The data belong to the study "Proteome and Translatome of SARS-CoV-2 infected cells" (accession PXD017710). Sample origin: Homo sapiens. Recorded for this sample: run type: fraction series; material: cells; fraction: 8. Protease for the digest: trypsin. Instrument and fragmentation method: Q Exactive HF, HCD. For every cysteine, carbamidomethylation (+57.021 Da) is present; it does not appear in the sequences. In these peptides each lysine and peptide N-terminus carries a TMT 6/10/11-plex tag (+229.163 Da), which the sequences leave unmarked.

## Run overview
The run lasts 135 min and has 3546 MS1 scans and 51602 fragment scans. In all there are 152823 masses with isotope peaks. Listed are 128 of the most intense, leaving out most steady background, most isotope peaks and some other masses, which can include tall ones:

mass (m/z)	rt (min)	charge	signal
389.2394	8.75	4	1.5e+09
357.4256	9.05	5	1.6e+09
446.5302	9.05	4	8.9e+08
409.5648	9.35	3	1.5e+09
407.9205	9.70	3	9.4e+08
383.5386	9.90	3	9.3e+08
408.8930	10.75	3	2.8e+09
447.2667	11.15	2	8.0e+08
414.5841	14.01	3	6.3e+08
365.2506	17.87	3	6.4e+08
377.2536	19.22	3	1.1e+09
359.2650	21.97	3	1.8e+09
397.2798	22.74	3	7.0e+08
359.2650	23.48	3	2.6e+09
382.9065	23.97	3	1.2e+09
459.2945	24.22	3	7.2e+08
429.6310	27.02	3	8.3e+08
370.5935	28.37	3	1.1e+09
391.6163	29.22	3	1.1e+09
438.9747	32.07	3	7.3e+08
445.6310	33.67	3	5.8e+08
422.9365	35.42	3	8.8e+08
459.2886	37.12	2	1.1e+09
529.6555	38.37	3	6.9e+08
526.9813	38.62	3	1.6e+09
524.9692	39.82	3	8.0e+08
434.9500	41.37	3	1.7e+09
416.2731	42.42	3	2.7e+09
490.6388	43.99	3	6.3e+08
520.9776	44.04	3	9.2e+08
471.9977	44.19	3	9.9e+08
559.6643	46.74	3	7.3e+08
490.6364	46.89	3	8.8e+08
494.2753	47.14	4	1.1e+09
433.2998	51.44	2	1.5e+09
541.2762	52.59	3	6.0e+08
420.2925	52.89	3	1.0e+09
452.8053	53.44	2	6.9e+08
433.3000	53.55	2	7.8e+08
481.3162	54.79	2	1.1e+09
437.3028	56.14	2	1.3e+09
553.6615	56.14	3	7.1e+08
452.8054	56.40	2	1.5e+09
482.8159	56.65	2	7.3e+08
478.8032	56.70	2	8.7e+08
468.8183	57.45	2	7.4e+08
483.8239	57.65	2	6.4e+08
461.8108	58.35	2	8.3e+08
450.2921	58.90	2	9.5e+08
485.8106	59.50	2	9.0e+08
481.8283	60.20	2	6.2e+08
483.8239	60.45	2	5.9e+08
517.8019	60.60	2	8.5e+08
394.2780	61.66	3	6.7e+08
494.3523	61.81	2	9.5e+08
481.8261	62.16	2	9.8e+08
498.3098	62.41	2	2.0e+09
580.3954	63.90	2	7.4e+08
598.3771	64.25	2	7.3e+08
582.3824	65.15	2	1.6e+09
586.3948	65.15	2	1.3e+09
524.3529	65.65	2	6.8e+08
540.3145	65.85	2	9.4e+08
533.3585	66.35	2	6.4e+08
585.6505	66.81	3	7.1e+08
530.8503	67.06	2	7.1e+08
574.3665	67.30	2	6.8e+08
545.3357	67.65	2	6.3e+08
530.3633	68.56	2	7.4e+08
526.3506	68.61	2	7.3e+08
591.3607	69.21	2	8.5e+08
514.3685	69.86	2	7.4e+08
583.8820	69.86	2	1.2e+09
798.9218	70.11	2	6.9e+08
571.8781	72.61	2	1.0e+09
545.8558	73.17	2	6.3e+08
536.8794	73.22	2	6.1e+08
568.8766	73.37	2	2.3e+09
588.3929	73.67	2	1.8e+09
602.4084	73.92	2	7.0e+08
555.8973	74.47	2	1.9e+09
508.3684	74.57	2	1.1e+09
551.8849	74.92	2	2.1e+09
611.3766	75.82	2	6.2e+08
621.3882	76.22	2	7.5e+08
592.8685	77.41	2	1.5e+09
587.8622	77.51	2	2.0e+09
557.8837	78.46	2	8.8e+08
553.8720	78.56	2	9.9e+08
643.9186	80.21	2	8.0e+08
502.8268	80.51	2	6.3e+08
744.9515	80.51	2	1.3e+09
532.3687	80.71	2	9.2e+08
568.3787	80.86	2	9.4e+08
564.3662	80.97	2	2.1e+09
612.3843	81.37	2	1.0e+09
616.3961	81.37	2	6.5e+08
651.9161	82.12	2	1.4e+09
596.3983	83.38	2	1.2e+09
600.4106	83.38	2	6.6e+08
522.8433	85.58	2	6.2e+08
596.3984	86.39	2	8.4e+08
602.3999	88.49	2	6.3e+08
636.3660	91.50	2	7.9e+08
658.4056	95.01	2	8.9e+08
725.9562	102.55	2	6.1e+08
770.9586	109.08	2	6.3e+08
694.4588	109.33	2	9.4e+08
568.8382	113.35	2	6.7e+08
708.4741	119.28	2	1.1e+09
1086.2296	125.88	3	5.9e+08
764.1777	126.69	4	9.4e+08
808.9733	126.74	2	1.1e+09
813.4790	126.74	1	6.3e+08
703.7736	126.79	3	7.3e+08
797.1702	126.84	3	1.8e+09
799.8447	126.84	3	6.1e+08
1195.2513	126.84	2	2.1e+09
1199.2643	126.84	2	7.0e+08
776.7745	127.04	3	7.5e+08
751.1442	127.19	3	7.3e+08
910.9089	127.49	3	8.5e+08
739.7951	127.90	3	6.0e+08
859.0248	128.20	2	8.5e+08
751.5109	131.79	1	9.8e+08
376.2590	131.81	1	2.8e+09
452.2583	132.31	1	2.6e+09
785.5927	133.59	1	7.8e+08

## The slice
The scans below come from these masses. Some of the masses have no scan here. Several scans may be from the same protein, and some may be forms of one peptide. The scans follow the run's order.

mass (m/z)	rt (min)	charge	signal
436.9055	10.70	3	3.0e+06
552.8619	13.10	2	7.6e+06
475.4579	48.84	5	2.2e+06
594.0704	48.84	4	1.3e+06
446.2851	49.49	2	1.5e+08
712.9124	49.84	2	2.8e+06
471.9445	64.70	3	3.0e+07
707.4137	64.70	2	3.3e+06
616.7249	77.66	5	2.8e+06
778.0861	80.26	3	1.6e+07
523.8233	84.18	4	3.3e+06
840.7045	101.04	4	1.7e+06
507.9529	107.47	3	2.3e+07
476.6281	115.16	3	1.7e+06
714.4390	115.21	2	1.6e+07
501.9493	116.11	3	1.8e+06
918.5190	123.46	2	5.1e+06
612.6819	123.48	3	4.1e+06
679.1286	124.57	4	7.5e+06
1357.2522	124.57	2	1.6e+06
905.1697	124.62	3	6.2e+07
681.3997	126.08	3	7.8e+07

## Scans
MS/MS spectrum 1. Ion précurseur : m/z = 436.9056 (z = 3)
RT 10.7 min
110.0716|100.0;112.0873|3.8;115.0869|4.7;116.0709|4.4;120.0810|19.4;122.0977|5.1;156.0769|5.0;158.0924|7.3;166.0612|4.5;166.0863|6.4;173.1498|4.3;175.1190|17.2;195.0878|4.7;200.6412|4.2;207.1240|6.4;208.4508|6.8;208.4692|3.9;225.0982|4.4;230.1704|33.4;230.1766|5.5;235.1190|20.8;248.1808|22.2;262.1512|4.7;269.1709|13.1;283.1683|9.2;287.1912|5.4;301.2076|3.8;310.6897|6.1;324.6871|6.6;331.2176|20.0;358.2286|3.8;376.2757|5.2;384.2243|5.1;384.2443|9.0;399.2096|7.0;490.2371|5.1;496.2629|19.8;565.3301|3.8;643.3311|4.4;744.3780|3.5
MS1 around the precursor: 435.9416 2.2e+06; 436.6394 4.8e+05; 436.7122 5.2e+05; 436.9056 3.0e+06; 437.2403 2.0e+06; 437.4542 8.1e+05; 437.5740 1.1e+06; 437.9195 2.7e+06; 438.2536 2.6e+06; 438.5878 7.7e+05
Possible peptides:
* TPHTFPHSR (99%)
From: Pericentriolar material 1 protein (PCM1, Q15154)
Peaks accounted for:
110.0716|100.0 H immonium;112.0873|3.8 R-NH3 immonium;115.0869|4.7 unknown;116.0709|4.4 unknown;120.0810|19.4 F immonium;122.0977|5.1 unknown;156.0769|5.0 unknown;158.0924|7.3 y1-NH3+;166.0612|4.5 unknown;166.0863|6.4 unknown;173.1498|4.3 unknown;175.1190|17.2 y1+;195.0878|4.7 unknown;200.6412|4.2 unknown;207.1240|6.4 internal PH-CO;208.4508|6.8 unknown;208.4692|3.9 unknown;225.0982|4.4 internal HS;230.1704|33.4 whole tag;230.1766|5.5 unknown;235.1190|20.8 internal PH;248.1808|22.2 unknown;262.1512|4.7 y2+;269.1709|13.1 unknown;283.1683|9.2 b3++;287.1912|5.4 unknown;301.2076|3.8 unknown;310.6897|6.1 unknown;324.6871|6.6 b4-H2O++;331.2176|20.0 b1+;358.2286|3.8 unknown;376.2757|5.2 unknown;384.2243|5.1 unknown;384.2443|9.0 unknown;399.2096|7.0 y3+;490.2371|5.1 unknown;496.2629|19.8 y4+;565.3301|3.8 b3+;643.3311|4.4 y5+;744.3780|3.5 y6+

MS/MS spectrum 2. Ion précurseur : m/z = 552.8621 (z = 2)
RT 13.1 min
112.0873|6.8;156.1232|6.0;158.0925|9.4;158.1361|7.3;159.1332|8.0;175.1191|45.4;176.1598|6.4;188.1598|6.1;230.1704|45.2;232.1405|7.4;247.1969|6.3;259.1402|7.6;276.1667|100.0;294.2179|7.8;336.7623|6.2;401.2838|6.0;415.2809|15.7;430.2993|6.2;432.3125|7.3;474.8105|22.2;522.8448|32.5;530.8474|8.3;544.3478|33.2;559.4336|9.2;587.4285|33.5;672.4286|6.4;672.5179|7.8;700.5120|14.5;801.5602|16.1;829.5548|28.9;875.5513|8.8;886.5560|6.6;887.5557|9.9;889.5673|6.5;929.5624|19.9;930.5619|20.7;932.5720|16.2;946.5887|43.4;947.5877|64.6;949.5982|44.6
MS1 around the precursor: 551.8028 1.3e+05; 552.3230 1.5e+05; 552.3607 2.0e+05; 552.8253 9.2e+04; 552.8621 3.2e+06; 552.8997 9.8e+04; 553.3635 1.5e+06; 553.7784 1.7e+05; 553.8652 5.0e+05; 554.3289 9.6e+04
Possible peptides: unassigned

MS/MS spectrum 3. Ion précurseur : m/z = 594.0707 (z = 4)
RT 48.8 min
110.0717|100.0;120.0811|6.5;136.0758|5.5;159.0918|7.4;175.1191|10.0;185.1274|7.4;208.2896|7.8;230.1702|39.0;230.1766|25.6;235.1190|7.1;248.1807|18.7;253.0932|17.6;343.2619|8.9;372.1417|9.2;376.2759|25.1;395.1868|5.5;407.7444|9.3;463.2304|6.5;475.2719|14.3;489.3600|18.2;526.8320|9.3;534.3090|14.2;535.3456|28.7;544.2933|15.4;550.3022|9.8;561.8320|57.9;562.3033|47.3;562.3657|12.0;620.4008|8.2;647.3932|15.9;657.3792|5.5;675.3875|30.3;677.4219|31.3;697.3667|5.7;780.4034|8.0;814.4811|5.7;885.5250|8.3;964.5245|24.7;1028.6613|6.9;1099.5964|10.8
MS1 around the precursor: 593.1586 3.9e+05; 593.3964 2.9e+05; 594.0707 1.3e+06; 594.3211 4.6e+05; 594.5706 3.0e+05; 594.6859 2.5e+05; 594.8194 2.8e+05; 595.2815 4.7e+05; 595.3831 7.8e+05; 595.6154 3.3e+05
Possible peptides:
* SGTSIPLHDHPGMHGMLK (99%)
From: 2-aminoethanethiol dioxygenase (ADO, Q96SZ5)
Peaks accounted for:
110.0717|100.0 H immonium;120.0811|6.5 unknown;136.0758|5.5 unknown;159.0918|7.4 unknown;175.1191|10.0 unknown;185.1274|7.4 unknown;208.2896|7.8 unknown;230.1702|39.0 whole tag;230.1766|25.6 unknown;235.1190|7.1 internal HP;248.1807|18.7 unknown;253.0932|17.6 internal HD;343.2619|8.9 unknown;372.1417|9.2 unknown;376.2759|25.1 y1+;395.1868|5.5 unknown;407.7444|9.3 y5++;463.2304|6.5 internal PLHD;475.2719|14.3 b3+;489.3600|18.2 y2+;526.8320|9.3 unknown;534.3090|14.2 a4+;535.3456|28.7 unknown;544.2933|15.4 b4-H2O+;550.3022|9.8 y8++;561.8320|57.9 unknown;562.3033|47.3 b4+;562.3657|12.0 unknown;620.4008|8.2 y3+;647.3932|15.9 a5+;657.3792|5.5 b5-H2O+;675.3875|30.3 b5+;677.4219|31.3 y4+;697.3667|5.7 unknown;780.4034|8.0 b13++;814.4811|5.7 y5+;885.5250|8.3 b7+;964.5245|24.7 unknown;1028.6613|6.9 unknown;1099.5964|10.8 y8+

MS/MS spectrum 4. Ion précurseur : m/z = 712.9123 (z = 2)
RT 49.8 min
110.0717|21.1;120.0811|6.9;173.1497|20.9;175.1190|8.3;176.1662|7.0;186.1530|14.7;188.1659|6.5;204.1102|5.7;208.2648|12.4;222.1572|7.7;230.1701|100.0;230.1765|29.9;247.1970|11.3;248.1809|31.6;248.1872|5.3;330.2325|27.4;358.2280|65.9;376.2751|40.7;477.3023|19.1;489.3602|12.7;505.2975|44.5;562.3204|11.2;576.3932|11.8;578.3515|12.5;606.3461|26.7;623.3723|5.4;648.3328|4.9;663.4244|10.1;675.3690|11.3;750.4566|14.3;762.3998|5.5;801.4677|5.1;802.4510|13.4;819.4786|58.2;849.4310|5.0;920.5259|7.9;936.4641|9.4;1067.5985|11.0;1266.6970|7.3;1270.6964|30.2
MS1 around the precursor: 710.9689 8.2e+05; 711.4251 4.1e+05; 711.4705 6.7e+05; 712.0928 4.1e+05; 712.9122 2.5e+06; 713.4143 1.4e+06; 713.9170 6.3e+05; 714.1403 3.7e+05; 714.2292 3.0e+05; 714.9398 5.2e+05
Possible peptides:
* QFTS[Dehydrated]SSSIK (85%)
From: Keratin, type I cytoskeletal 17 (KRT17, Q04695) (or a close relative), a common contaminant
Peaks accounted for:
110.0717|21.1 unknown;120.0811|6.9 F immonium;173.1497|20.9 unknown;175.1190|8.3 unknown;176.1662|7.0 unknown;186.1530|14.7 unknown;188.1659|6.5 unknown;204.1102|5.7 unknown;208.2648|12.4 unknown;222.1572|7.7 unknown;230.1701|100.0 whole tag;230.1765|29.9 unknown;247.1970|11.3 unknown;248.1809|31.6 unknown;248.1872|5.3 unknown;330.2325|27.4 a1+;358.2280|65.9 b1+;376.2751|40.7 y1+;477.3023|19.1 a2+;489.3602|12.7 y2+;505.2975|44.5 b2+;562.3204|11.2 unknown;576.3932|11.8 y3+;578.3515|12.5 a3+;606.3461|26.7 b3+;623.3723|5.4 unknown;648.3328|4.9 unknown;663.4244|10.1 y4+;675.3690|11.3 b4+;750.4566|14.3 y5+;762.3998|5.5 b5+;801.4677|5.1 y6-H2O+;802.4510|13.4 y6-NH3+;819.4786|58.2 y6+;849.4310|5.0 b6+;920.5259|7.9 y7+;936.4641|9.4 b7+;1067.5985|11.0 y8+;1266.6970|7.3 unknown;1270.6964|30.2 unknown

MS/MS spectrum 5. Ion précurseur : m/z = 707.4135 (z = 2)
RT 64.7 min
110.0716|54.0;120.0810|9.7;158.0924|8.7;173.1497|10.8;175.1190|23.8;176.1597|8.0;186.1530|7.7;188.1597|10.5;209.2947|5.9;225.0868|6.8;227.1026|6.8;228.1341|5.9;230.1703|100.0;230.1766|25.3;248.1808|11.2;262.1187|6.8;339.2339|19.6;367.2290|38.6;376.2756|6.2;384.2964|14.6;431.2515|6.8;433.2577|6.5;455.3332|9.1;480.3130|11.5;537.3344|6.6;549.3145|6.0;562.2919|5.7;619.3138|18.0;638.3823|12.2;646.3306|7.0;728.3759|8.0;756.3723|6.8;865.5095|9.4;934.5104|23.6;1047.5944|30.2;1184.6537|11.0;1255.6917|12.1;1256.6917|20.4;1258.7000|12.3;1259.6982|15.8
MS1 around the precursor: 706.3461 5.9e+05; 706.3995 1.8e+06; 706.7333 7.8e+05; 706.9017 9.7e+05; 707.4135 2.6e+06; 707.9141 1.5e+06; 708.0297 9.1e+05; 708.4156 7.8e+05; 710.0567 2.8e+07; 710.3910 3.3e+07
Possible peptides:
* HLGTLNFGGIR (99%)
From: V-type proton ATPase 116 kDa subunit a 1 (ATP6V0A1, Q93050)
Peaks accounted for:
110.0716|54.0 H immonium;120.0810|9.7 F immonium;158.0924|8.7 y1-NH3+;173.1497|10.8 unknown;175.1190|23.8 y1+;176.1597|8.0 unknown;186.1530|7.7 unknown;188.1597|10.5 unknown;209.2947|5.9 unknown;225.0868|6.8 unknown;227.1026|6.8 unknown;228.1341|5.9 internal LN;230.1703|100.0 whole tag;230.1766|25.3 unknown;248.1808|11.2 unknown;262.1187|6.8 internal NF;339.2339|19.6 a1+;367.2290|38.6 b1+;376.2756|6.2 unknown;384.2964|14.6 unknown;431.2515|6.8 unknown;433.2577|6.5 b6++;455.3332|9.1 unknown;480.3130|11.5 b2+;537.3344|6.6 b3+;549.3145|6.0 y5+;562.2919|5.7 unknown;619.3138|18.0 unknown;638.3823|12.2 b4+;646.3306|7.0 y6-NH3+;728.3759|8.0 unknown;756.3723|6.8 unknown;865.5095|9.4 b6+;934.5104|23.6 y9+;1047.5944|30.2 y10+;1184.6537|11.0 unknown;1255.6917|12.1 unknown;1256.6917|20.4 unknown;1258.7000|12.3 unknown;1259.6982|15.8 unknown

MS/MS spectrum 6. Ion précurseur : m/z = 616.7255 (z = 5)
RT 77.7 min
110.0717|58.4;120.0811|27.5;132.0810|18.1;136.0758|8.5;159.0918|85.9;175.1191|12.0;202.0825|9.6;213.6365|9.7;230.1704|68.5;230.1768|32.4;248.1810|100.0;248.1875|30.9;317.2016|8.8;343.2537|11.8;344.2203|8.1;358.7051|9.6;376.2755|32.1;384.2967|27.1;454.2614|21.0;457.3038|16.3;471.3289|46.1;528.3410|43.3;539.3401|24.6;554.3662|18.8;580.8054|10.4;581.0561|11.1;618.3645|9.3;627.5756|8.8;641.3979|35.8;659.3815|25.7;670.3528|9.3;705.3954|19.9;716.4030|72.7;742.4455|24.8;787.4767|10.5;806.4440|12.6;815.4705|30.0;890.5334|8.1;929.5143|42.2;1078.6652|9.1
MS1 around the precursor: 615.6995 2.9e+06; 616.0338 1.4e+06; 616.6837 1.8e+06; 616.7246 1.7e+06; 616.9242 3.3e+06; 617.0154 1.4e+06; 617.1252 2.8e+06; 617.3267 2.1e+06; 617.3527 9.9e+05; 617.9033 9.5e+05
Possible peptides: unknown

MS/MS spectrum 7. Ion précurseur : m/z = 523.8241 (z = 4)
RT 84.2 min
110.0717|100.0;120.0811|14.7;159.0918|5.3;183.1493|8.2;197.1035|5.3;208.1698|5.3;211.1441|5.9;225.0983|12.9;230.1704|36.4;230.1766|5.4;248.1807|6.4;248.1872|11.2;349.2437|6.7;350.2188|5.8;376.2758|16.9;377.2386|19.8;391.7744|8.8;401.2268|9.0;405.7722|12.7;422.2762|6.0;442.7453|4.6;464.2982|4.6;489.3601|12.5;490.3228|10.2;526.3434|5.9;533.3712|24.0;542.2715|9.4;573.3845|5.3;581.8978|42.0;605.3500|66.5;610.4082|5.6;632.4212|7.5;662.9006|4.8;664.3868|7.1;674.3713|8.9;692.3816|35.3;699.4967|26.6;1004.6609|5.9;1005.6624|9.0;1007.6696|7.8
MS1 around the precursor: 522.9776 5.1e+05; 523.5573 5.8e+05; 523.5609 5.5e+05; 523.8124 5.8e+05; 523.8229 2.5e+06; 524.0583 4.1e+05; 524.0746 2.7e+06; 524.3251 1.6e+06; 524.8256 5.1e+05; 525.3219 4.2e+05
Possible peptides:
* FIDSHTPPLRPILK (99%)
From: Equilibrative nucleoside transporter 3 (SLC29A3, Q9BZD2)
Peaks accounted for:
110.0717|100.0 H immonium;120.0811|14.7 F immonium;159.0918|5.3 unknown;183.1493|8.2 internal PL-CO;197.1035|5.3 internal SH-CO;208.1698|5.3 unknown;211.1441|5.9 internal PL;225.0983|12.9 internal SH;230.1704|36.4 whole tag;230.1766|5.4 unknown;248.1807|6.4 unknown;248.1872|11.2 unknown;349.2437|6.7 a1+;350.2188|5.8 unknown;376.2758|16.9 y1+;377.2386|19.8 b1+;391.7744|8.8 unknown;401.2268|9.0 unknown;405.7722|12.7 unknown;422.2762|6.0 unknown;442.7453|4.6 unknown;464.2982|4.6 internal PPLR;489.3601|12.5 y2+;490.3228|10.2 b2+;526.3434|5.9 unknown;533.3712|24.0 y7++;542.2715|9.4 unknown;573.3845|5.3 y8-NH3++;581.8978|42.0 y8++;605.3500|66.5 b3+;610.4082|5.6 unknown;632.4212|7.5 y9++;662.9006|4.8 unknown;664.3868|7.1 a4+;674.3713|8.9 b4-H2O+;692.3816|35.3 b4+;699.4967|26.6 y4+;1004.6609|5.9 unknown;1005.6624|9.0 unknown;1007.6696|7.8 unknown

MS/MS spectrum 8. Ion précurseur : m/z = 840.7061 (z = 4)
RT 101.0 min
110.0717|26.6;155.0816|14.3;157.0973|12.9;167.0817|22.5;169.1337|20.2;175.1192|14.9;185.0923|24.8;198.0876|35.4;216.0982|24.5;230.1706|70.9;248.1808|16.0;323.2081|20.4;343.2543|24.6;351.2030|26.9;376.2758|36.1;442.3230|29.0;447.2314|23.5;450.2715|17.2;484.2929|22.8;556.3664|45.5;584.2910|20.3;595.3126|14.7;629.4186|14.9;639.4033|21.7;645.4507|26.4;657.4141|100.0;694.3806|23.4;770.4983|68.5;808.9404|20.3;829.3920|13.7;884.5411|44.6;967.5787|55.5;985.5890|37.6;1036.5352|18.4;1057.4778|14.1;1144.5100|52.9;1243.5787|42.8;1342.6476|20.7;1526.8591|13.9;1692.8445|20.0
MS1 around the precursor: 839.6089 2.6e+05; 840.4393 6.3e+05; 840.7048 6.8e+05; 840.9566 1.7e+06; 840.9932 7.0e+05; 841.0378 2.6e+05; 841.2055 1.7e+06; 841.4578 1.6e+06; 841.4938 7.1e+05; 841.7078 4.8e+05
Possible peptides:
* LVNTLNTIPSLGQSPGPVVVSNNSSAHGSQR (99%)
From: Pogo transposable element with ZNF domain (POGZ, Q7Z3K3)
Peaks accounted for:
110.0717|26.6 H immonium;155.0816|14.3 internal PG;157.0973|12.9 internal PS-CO;167.0817|22.5 internal PS-H2O;169.1337|20.2 unknown;175.1192|14.9 y1+;185.0923|24.8 internal PS;198.0876|35.4 internal NT-H2O;216.0982|24.5 internal NT;230.1706|70.9 whole tag;248.1808|16.0 unknown;323.2081|20.4 unknown;343.2543|24.6 b1+;351.2030|26.9 internal PGPV;376.2758|36.1 unknown;442.3230|29.0 b2+;447.2314|23.5 y4+;450.2715|17.2 internal PGPVV;484.2929|22.8 unknown;556.3664|45.5 b3+;584.2910|20.3 y5+;595.3126|14.7 unknown;629.4186|14.9 a4+;639.4033|21.7 b4-H2O+;645.4507|26.4 unknown;657.4141|100.0 b4+;694.3806|23.4 unknown;770.4983|68.5 b5+;808.9404|20.3 unknown;829.3920|13.7 y8+;884.5411|44.6 b6+;967.5787|55.5 b7-H2O+;985.5890|37.6 b7+;1036.5352|18.4 unknown;1057.4778|14.1 y10+;1144.5100|52.9 y11+;1243.5787|42.8 y12+;1342.6476|20.7 y13+;1526.8591|13.9 unknown;1692.8445|20.0 y17+

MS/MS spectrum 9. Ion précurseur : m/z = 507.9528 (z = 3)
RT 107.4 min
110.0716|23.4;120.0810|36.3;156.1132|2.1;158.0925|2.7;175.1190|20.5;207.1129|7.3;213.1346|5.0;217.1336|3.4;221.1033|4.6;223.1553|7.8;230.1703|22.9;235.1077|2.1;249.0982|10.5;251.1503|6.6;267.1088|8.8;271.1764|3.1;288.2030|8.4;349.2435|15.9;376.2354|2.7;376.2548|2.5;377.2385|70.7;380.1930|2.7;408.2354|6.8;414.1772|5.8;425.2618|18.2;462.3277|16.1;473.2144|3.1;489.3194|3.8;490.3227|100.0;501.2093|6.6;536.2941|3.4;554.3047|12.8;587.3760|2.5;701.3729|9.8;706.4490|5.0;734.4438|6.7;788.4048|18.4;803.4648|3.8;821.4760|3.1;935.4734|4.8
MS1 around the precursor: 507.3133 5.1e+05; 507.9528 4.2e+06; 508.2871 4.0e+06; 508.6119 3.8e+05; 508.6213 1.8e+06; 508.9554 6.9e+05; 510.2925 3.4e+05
Possible peptides:
* FLPFSFEHIR (99%)
From: V-type proton ATPase 116 kDa subunit a 1 (ATP6V0A1, Q93050)
Peaks accounted for:
110.0716|23.4 H immonium;120.0810|36.3 F immonium;156.1132|2.1 unknown;158.0925|2.7 y1-NH3+;175.1190|20.5 y1+;207.1129|7.3 internal FS-CO;213.1346|5.0 y3++;217.1336|3.4 unknown;221.1033|4.6 unknown;223.1553|7.8 internal HI-CO;230.1703|22.9 whole tag;235.1077|2.1 internal FS;249.0982|10.5 internal EH-H2O;251.1503|6.6 internal HI;267.1088|8.8 internal EH;271.1764|3.1 y2-NH3+;288.2030|8.4 y2+;349.2435|15.9 a1+;376.2354|2.7 unknown;376.2548|2.5 unknown;377.2385|70.7 b1+;380.1930|2.7 internal EHI;408.2354|6.8 y3-NH3+;414.1772|5.8 internal FEH;425.2618|18.2 y3+;462.3277|16.1 a2+;473.2144|3.1 unknown;489.3194|3.8 unknown;490.3227|100.0 b2+;501.2093|6.6 internal SFEH;536.2941|3.4 y4-H2O+;554.3047|12.8 y4+;587.3760|2.5 b3+;701.3729|9.8 y5+;706.4490|5.0 a4+;734.4438|6.7 b4+;788.4048|18.4 y6+;803.4648|3.8 b5-H2O+;821.4760|3.1 b5+;935.4734|4.8 y7+

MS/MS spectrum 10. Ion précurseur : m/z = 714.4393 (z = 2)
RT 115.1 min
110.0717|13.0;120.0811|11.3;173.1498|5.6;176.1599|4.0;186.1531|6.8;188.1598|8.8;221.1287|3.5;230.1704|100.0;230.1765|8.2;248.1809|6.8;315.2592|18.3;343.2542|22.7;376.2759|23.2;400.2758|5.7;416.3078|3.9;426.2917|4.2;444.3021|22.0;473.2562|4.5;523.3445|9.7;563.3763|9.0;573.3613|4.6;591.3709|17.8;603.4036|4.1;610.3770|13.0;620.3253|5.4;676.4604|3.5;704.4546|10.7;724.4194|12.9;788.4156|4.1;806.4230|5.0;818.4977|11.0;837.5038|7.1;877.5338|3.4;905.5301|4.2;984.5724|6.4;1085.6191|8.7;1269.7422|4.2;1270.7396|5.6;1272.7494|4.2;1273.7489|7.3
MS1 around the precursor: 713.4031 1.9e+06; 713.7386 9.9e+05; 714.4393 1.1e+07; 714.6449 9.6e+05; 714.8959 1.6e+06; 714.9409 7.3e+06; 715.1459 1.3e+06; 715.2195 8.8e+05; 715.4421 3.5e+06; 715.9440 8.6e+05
Possible peptides:
* LTFLNSFK (99%)
From: V-type proton ATPase 116 kDa subunit a 1 (ATP6V0A1, Q93050) (or a close relative)
Peaks accounted for:
110.0717|13.0 unknown;120.0811|11.3 F immonium;173.1498|5.6 unknown;176.1599|4.0 unknown;186.1531|6.8 unknown;188.1598|8.8 unknown;221.1287|3.5 unknown;230.1704|100.0 whole tag;230.1765|8.2 unknown;248.1809|6.8 unknown;315.2592|18.3 a1+;343.2542|22.7 b1+;376.2759|23.2 y1+;400.2758|5.7 unknown;416.3078|3.9 a2+;426.2917|4.2 b2-H2O+;444.3021|22.0 b2+;473.2562|4.5 unknown;523.3445|9.7 y2+;563.3763|9.0 a3+;573.3613|4.6 b3-H2O+;591.3709|17.8 b3+;603.4036|4.1 unknown;610.3770|13.0 y3+;620.3253|5.4 unknown;676.4604|3.5 a4+;704.4546|10.7 b4+;724.4194|12.9 y4+;788.4156|4.1 unknown;806.4230|5.0 unknown;818.4977|11.0 b5+;837.5038|7.1 y5+;877.5338|3.4 a6+;905.5301|4.2 b6+;984.5724|6.4 y6+;1085.6191|8.7 y7+;1269.7422|4.2 unknown;1270.7396|5.6 unknown;1272.7494|4.2 unknown;1273.7489|7.3 unknown

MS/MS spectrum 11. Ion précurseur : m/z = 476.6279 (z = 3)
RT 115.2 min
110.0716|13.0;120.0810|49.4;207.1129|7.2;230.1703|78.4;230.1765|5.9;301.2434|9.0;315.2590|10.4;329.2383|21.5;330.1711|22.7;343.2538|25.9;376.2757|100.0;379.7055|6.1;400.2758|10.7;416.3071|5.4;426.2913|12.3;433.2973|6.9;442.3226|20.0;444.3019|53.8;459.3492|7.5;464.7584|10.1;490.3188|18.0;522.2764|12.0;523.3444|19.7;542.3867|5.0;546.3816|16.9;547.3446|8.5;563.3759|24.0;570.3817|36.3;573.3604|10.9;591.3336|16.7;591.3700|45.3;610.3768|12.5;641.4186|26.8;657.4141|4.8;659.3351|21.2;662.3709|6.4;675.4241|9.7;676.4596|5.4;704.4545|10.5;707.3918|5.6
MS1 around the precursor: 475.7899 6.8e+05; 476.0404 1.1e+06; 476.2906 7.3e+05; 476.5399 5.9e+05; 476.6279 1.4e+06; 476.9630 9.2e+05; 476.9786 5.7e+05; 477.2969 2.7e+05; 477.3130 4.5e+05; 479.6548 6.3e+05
The same neutral mass as scan 10, at another charge and at about the same time. Shared peaks include that scan's b1+, b2+, b3+, b4+, y1+, y2+ and y3+.
Possible peptides:
* LTFLNSFK (99%)
From: V-type proton ATPase 116 kDa subunit a 1 (ATP6V0A1, Q93050) (or a close relative)
Peaks accounted for:
110.0716|13.0 unknown;120.0810|49.4 F immonium;207.1129|7.2 unknown;230.1703|78.4 whole tag;230.1765|5.9 unknown;301.2434|9.0 unknown;315.2590|10.4 a1+;329.2383|21.5 unknown;330.1711|22.7 unknown;343.2538|25.9 b1+;376.2757|100.0 y1+;379.7055|6.1 unknown;400.2758|10.7 unknown;416.3071|5.4 a2+;426.2913|12.3 b2-H2O+;433.2973|6.9 unknown;442.3226|20.0 unknown;444.3019|53.8 b2+;459.3492|7.5 unknown;464.7584|10.1 unknown;490.3188|18.0 unknown;522.2764|12.0 unknown;523.3444|19.7 y2+;542.3867|5.0 unknown;546.3816|16.9 unknown;547.3446|8.5 unknown;563.3759|24.0 a3+;570.3817|36.3 unknown;573.3604|10.9 b3-H2O+;591.3336|16.7 unknown;591.3700|45.3 b3+;610.3768|12.5 y3+;641.4186|26.8 unknown;657.4141|4.8 unknown;659.3351|21.2 unknown;662.3709|6.4 unknown;675.4241|9.7 unknown;676.4596|5.4 a4+;704.4545|10.5 b4+;707.3918|5.6 y4-NH3+
Further peaks fit a co-eluting peptide: VLQALEGLK, 3+, precursor 476.98. Ions: b2+ 442.3226, y3+ 546.3816, b3+ 570.3817, b4+ 641.4186, y4+ 675.4241

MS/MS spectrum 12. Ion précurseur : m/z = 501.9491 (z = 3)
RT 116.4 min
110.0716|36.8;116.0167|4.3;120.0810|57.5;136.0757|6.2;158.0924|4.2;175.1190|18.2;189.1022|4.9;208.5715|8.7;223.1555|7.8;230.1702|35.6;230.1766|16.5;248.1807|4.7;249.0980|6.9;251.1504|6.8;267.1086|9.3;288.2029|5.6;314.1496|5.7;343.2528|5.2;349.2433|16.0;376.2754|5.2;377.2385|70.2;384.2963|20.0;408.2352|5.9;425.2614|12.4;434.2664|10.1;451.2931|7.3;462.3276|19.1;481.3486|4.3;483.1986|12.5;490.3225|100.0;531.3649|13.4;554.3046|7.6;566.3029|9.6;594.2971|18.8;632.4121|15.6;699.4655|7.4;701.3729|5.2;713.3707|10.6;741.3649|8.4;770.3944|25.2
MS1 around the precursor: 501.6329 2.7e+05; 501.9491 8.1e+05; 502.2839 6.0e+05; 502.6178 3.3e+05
Compared with scan 9, this peptide measures about 18.01 Da lighter. Shared peaks include scan 9's b1+, b2+, y1+, y2+, y3+, y4+ and y5+. Moved by the same mass: that scan's y6+ to 770.3944.
Possible peptides:
* FLPFS[Dehydrated]FEHIR (90%)
From: V-type proton ATPase 116 kDa subunit a 1 (ATP6V0A1, Q93050)
Peaks accounted for:
110.0716|36.8 H immonium;116.0167|4.3 unknown;120.0810|57.5 F immonium;136.0757|6.2 unknown;158.0924|4.2 y1-NH3+;175.1190|18.2 y1+;189.1022|4.9 unknown;208.5715|8.7 unknown;223.1555|7.8 internal HI-CO;230.1702|35.6 whole tag;230.1766|16.5 unknown;248.1807|4.7 unknown;249.0980|6.9 internal EH-H2O;251.1504|6.8 internal HI;267.1086|9.3 internal EH;288.2029|5.6 y2+;314.1496|5.7 internal PFS[Dehydrated];343.2528|5.2 unknown;349.2433|16.0 a1+;376.2754|5.2 unknown;377.2385|70.2 b1+;384.2963|20.0 unknown;408.2352|5.9 y3-NH3+;425.2614|12.4 y3+;434.2664|10.1 unknown;451.2931|7.3 unknown;462.3276|19.1 a2+;481.3486|4.3 unknown;483.1986|12.5 internal S[Dehydrated]FEH;490.3225|100.0 b2+;531.3649|13.4 unknown;554.3046|7.6 y4+;566.3029|9.6 unknown;594.2971|18.8 unknown;632.4121|15.6 unknown;699.4655|7.4 unknown;701.3729|5.2 y5+;713.3707|10.6 unknown;741.3649|8.4 unknown;770.3944|25.2 y6+

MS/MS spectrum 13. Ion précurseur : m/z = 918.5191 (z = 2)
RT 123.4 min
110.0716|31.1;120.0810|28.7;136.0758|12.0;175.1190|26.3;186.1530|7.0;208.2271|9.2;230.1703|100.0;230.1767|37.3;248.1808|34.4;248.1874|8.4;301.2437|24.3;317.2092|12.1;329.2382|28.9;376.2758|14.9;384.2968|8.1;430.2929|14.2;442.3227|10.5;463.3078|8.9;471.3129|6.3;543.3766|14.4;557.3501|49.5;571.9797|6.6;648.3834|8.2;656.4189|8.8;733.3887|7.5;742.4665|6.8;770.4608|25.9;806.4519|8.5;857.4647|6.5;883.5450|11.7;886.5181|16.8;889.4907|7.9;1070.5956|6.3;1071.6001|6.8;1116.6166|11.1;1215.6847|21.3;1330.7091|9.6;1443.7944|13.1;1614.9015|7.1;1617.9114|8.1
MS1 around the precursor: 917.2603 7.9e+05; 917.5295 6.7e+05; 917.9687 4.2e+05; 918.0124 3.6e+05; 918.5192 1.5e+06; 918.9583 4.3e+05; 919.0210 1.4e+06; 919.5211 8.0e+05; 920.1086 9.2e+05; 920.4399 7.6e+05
Possible peptides:
* VLDVNLM[Oxidation]GTFNVIR (99%)
From: 3-hydroxyacyl-CoA dehydrogenase type-2 (HSD17B10, Q99714)
Peaks accounted for:
110.0716|31.1 unknown;120.0810|28.7 F immonium;136.0758|12.0 unknown;175.1190|26.3 y1+;186.1530|7.0 unknown;208.2271|9.2 unknown;230.1703|100.0 whole tag;230.1767|37.3 unknown;248.1808|34.4 unknown;248.1874|8.4 unknown;301.2437|24.3 a1+;317.2092|12.1 unknown;329.2382|28.9 b1+;376.2758|14.9 unknown;384.2968|8.1 unknown;430.2929|14.2 unknown;442.3227|10.5 b2+;463.3078|8.9 unknown;471.3129|6.3 unknown;543.3766|14.4 unknown;557.3501|49.5 b3+;571.9797|6.6 unknown;648.3834|8.2 y5+;656.4189|8.8 b4+;733.3887|7.5 unknown;742.4665|6.8 a5+;770.4608|25.9 b5+;806.4519|8.5 y7+;857.4647|6.5 unknown;883.5450|11.7 b6+;886.5181|16.8 precursor-CH4SO++;889.4907|7.9 y8-CH4SO+;1070.5956|6.3 unknown;1071.6001|6.8 unknown;1116.6166|11.1 y10-CH4SO+;1215.6847|21.3 y11-CH4SO+;1330.7091|9.6 y12-CH4SO+;1443.7944|13.1 y13-CH4SO+;1614.9015|7.1 unknown;1617.9114|8.1 unknown

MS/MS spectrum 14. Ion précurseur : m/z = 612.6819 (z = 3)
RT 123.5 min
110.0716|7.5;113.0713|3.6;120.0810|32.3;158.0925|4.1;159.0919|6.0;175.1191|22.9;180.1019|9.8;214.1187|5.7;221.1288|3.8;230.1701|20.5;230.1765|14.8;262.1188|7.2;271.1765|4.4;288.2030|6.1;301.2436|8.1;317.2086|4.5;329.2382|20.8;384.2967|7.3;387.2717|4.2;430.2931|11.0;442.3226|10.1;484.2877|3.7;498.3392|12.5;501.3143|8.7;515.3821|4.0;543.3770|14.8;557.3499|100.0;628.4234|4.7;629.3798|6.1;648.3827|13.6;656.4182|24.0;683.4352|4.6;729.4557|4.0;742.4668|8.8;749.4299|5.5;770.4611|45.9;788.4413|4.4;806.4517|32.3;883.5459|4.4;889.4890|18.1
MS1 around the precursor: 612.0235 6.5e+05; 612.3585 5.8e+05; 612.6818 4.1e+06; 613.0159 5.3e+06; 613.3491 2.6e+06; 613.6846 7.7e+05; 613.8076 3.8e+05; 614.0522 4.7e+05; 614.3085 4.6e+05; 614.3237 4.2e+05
Same neutral mass as scan 13, in a different charge state and at about the same time. Recurring here: that scan's b2+, b3+, b4+, b5+, b6+, y1+, y5+ and y7+.
Possible peptides:
* VLDVNLM[Oxidation]GTFNVIR (99%)
From: 3-hydroxyacyl-CoA dehydrogenase type-2 (HSD17B10, Q99714)
Peaks accounted for:
110.0716|7.5 unknown;113.0713|3.6 unknown;120.0810|32.3 F immonium;158.0925|4.1 y1-NH3+;159.0919|6.0 unknown;175.1191|22.9 y1+;180.1019|9.8 unknown;214.1187|5.7 internal VN;221.1288|3.8 unknown;230.1701|20.5 whole tag;230.1765|14.8 unknown;262.1188|7.2 internal FN;271.1765|4.4 y2-NH3+;288.2030|6.1 y2+;301.2436|8.1 a1+;317.2086|4.5 unknown;329.2382|20.8 b1+;384.2967|7.3 unknown;387.2717|4.2 y3+;430.2931|11.0 unknown;442.3226|10.1 b2+;484.2877|3.7 y4-NH3+;498.3392|12.5 unknown;501.3143|8.7 y4+;515.3821|4.0 unknown;543.3770|14.8 unknown;557.3499|100.0 b3+;628.4234|4.7 a4+;629.3798|6.1 unknown;648.3827|13.6 y5+;656.4182|24.0 b4+;683.4352|4.6 unknown;729.4557|4.0 unknown;742.4668|8.8 a5+;749.4299|5.5 y6+;770.4611|45.9 b5+;788.4413|4.4 y7-H2O+;806.4517|32.3 y7+;883.5459|4.4 b6+;889.4890|18.1 y8-CH4SO+

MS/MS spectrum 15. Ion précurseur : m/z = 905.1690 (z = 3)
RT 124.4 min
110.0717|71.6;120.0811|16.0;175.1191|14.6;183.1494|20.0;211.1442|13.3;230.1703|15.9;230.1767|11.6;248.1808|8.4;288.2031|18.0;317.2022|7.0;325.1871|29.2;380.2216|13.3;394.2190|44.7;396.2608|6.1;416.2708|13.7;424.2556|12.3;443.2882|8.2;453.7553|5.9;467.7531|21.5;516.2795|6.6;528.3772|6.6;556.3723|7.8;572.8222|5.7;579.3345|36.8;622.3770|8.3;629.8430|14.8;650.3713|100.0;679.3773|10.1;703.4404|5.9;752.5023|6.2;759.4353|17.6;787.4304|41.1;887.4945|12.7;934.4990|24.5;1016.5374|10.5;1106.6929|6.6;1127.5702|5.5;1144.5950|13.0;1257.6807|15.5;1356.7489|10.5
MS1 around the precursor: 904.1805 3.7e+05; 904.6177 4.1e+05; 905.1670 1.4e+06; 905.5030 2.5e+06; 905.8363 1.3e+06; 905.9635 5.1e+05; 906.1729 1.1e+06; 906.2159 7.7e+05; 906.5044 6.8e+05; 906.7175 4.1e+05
Possible peptides:
* SVYAHFPINVVIQENGSLVEIR (99%)
From: Large ribosomal subunit protein uL6 (RPL9, P32969)
Peaks accounted for:
110.0717|71.6 H immonium;120.0811|16.0 F immonium;175.1191|14.6 y1+;183.1494|20.0 internal PI-CO;211.1442|13.3 internal PI;230.1703|15.9 whole tag;230.1767|11.6 unknown;248.1808|8.4 unknown;288.2031|18.0 y2+;317.2022|7.0 b1+;325.1871|29.2 internal PIN;380.2216|13.3 unknown;394.2190|44.7 b5++;396.2608|6.1 unknown;416.2708|13.7 b2+;424.2556|12.3 internal PINV;443.2882|8.2 unknown;453.7553|5.9 unknown;467.7531|21.5 b6++;516.2795|6.6 b7++;528.3772|6.6 unknown;556.3723|7.8 unknown;572.8222|5.7 b8++;579.3345|36.8 b3+;622.3770|8.3 a4+;629.8430|14.8 b9++;650.3713|100.0 b4+;679.3773|10.1 b10++;703.4404|5.9 unknown;752.5023|6.2 unknown;759.4353|17.6 a5+;787.4304|41.1 b5+;887.4945|12.7 y8+;934.4990|24.5 b6+;1016.5374|10.5 y9+;1106.6929|6.6 unknown;1127.5702|5.5 y10-NH3+;1144.5950|13.0 y10+;1257.6807|15.5 y11+;1356.7489|10.5 y12+

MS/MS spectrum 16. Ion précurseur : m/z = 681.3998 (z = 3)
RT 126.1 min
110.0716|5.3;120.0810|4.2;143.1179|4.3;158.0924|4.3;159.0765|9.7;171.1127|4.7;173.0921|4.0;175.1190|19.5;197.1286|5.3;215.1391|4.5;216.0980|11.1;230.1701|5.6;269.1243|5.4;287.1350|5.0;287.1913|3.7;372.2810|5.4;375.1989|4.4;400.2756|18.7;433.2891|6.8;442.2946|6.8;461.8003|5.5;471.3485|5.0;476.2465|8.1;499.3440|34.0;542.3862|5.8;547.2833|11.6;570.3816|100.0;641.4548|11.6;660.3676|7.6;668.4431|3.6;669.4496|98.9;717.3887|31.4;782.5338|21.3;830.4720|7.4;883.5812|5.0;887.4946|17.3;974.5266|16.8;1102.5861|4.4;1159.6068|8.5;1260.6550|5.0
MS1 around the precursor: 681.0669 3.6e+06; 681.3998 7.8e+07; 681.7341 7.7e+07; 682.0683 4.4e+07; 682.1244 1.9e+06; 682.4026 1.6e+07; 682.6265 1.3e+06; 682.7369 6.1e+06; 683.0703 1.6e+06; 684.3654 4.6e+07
Possible peptides:
* GLVAVITGGASGLGLATAER (99%)
From: 3-hydroxyacyl-CoA dehydrogenase type-2 (HSD17B10, Q99714)
Peaks accounted for:
110.0716|5.3 unknown;120.0810|4.2 unknown;143.1179|4.3 internal VA-CO;158.0924|4.3 y1-NH3+;159.0765|9.7 internal TG;171.1127|4.7 internal VA;173.0921|4.0 internal AT;175.1190|19.5 y1+;197.1286|5.3 internal IT-H2O;215.1391|4.5 internal IT;216.0980|11.1 internal TGG;230.1701|5.6 whole tag;269.1243|5.4 unknown;287.1350|5.0 y2-NH3+;287.1913|3.7 b1+;372.2810|5.4 a2+;375.1989|4.4 y3+;400.2756|18.7 b2+;433.2891|6.8 unknown;442.2946|6.8 unknown;461.8003|5.5 unknown;471.3485|5.0 a3+;476.2465|8.1 y4+;499.3440|34.0 b3+;542.3862|5.8 a4+;547.2833|11.6 y5+;570.3816|100.0 b4+;641.4548|11.6 a5+;660.3676|7.6 y6+;668.4431|3.6 unknown;669.4496|98.9 b5+;717.3887|31.4 y7+;782.5338|21.3 b6+;830.4720|7.4 y8+;883.5812|5.0 b7+;887.4946|17.3 y9+;974.5266|16.8 y10+;1102.5861|4.4 y12+;1159.6068|8.5 y13+;1260.6550|5.0 y14+

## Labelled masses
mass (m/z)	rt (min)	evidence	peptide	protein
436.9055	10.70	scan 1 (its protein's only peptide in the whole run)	TPHTFPHSR	PCM1 (rests on one peptide)
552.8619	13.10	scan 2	unknown	-
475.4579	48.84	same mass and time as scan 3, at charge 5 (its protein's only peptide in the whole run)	SGTSIPLHDHPGMHGMLK	ADO (rests on one peptide)
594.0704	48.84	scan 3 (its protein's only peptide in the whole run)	SGTSIPLHDHPGMHGMLK	ADO (rests on one peptide)
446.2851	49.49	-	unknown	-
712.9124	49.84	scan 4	QFTS[Dehydrated]SSSIK	KRT17 (or a close relative), a contaminant
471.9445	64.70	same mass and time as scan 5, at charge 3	HLGTLNFGGIR	ATP6V0A1
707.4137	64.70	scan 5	HLGTLNFGGIR	ATP6V0A1
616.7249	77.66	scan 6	unknown	-
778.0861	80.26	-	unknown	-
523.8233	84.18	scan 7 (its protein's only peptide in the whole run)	FIDSHTPPLRPILK	SLC29A3 (rests on one peptide)
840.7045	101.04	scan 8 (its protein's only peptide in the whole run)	LVNTLNTIPSLGQSPGPVVVSNNSSAHGSQR	POGZ (rests on one peptide)
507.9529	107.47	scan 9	FLPFSFEHIR	ATP6V0A1
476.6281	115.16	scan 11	LTFLNSFK	ATP6V0A1 (or a close relative)
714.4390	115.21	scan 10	LTFLNSFK	ATP6V0A1 (or a close relative)
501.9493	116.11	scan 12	FLPFS[Dehydrated]FEHIR	ATP6V0A1
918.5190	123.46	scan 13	VLDVNLM[Oxidation]GTFNVIR	HSD17B10
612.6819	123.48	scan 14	VLDVNLM[Oxidation]GTFNVIR	HSD17B10
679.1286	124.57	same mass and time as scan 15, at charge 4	SVYAHFPINVVIQENGSLVEIR	RPL9
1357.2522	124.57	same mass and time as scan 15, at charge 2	SVYAHFPINVVIQENGSLVEIR	RPL9
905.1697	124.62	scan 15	SVYAHFPINVVIQENGSLVEIR	RPL9
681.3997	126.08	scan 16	GLVAVITGGASGLGLATAER	HSD17B10

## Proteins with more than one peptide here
- Scans 5, 9, 10, 11 and 12: 3 peptides of V-type proton ATPase 116 kDa subunit a 1 (ATP6V0A1, Q93050). These scans cover residues 529-536, 667-677 and 822-831 of its 837 residues. 1 of the peptides could also come from a close relative.
- Scans 13, 14 and 16: 2 peptides of 3-hydroxyacyl-CoA dehydrogenase type-2 (HSD17B10, Q99714). These scans cover residues 10-29 and 117-130 of its 261 residues.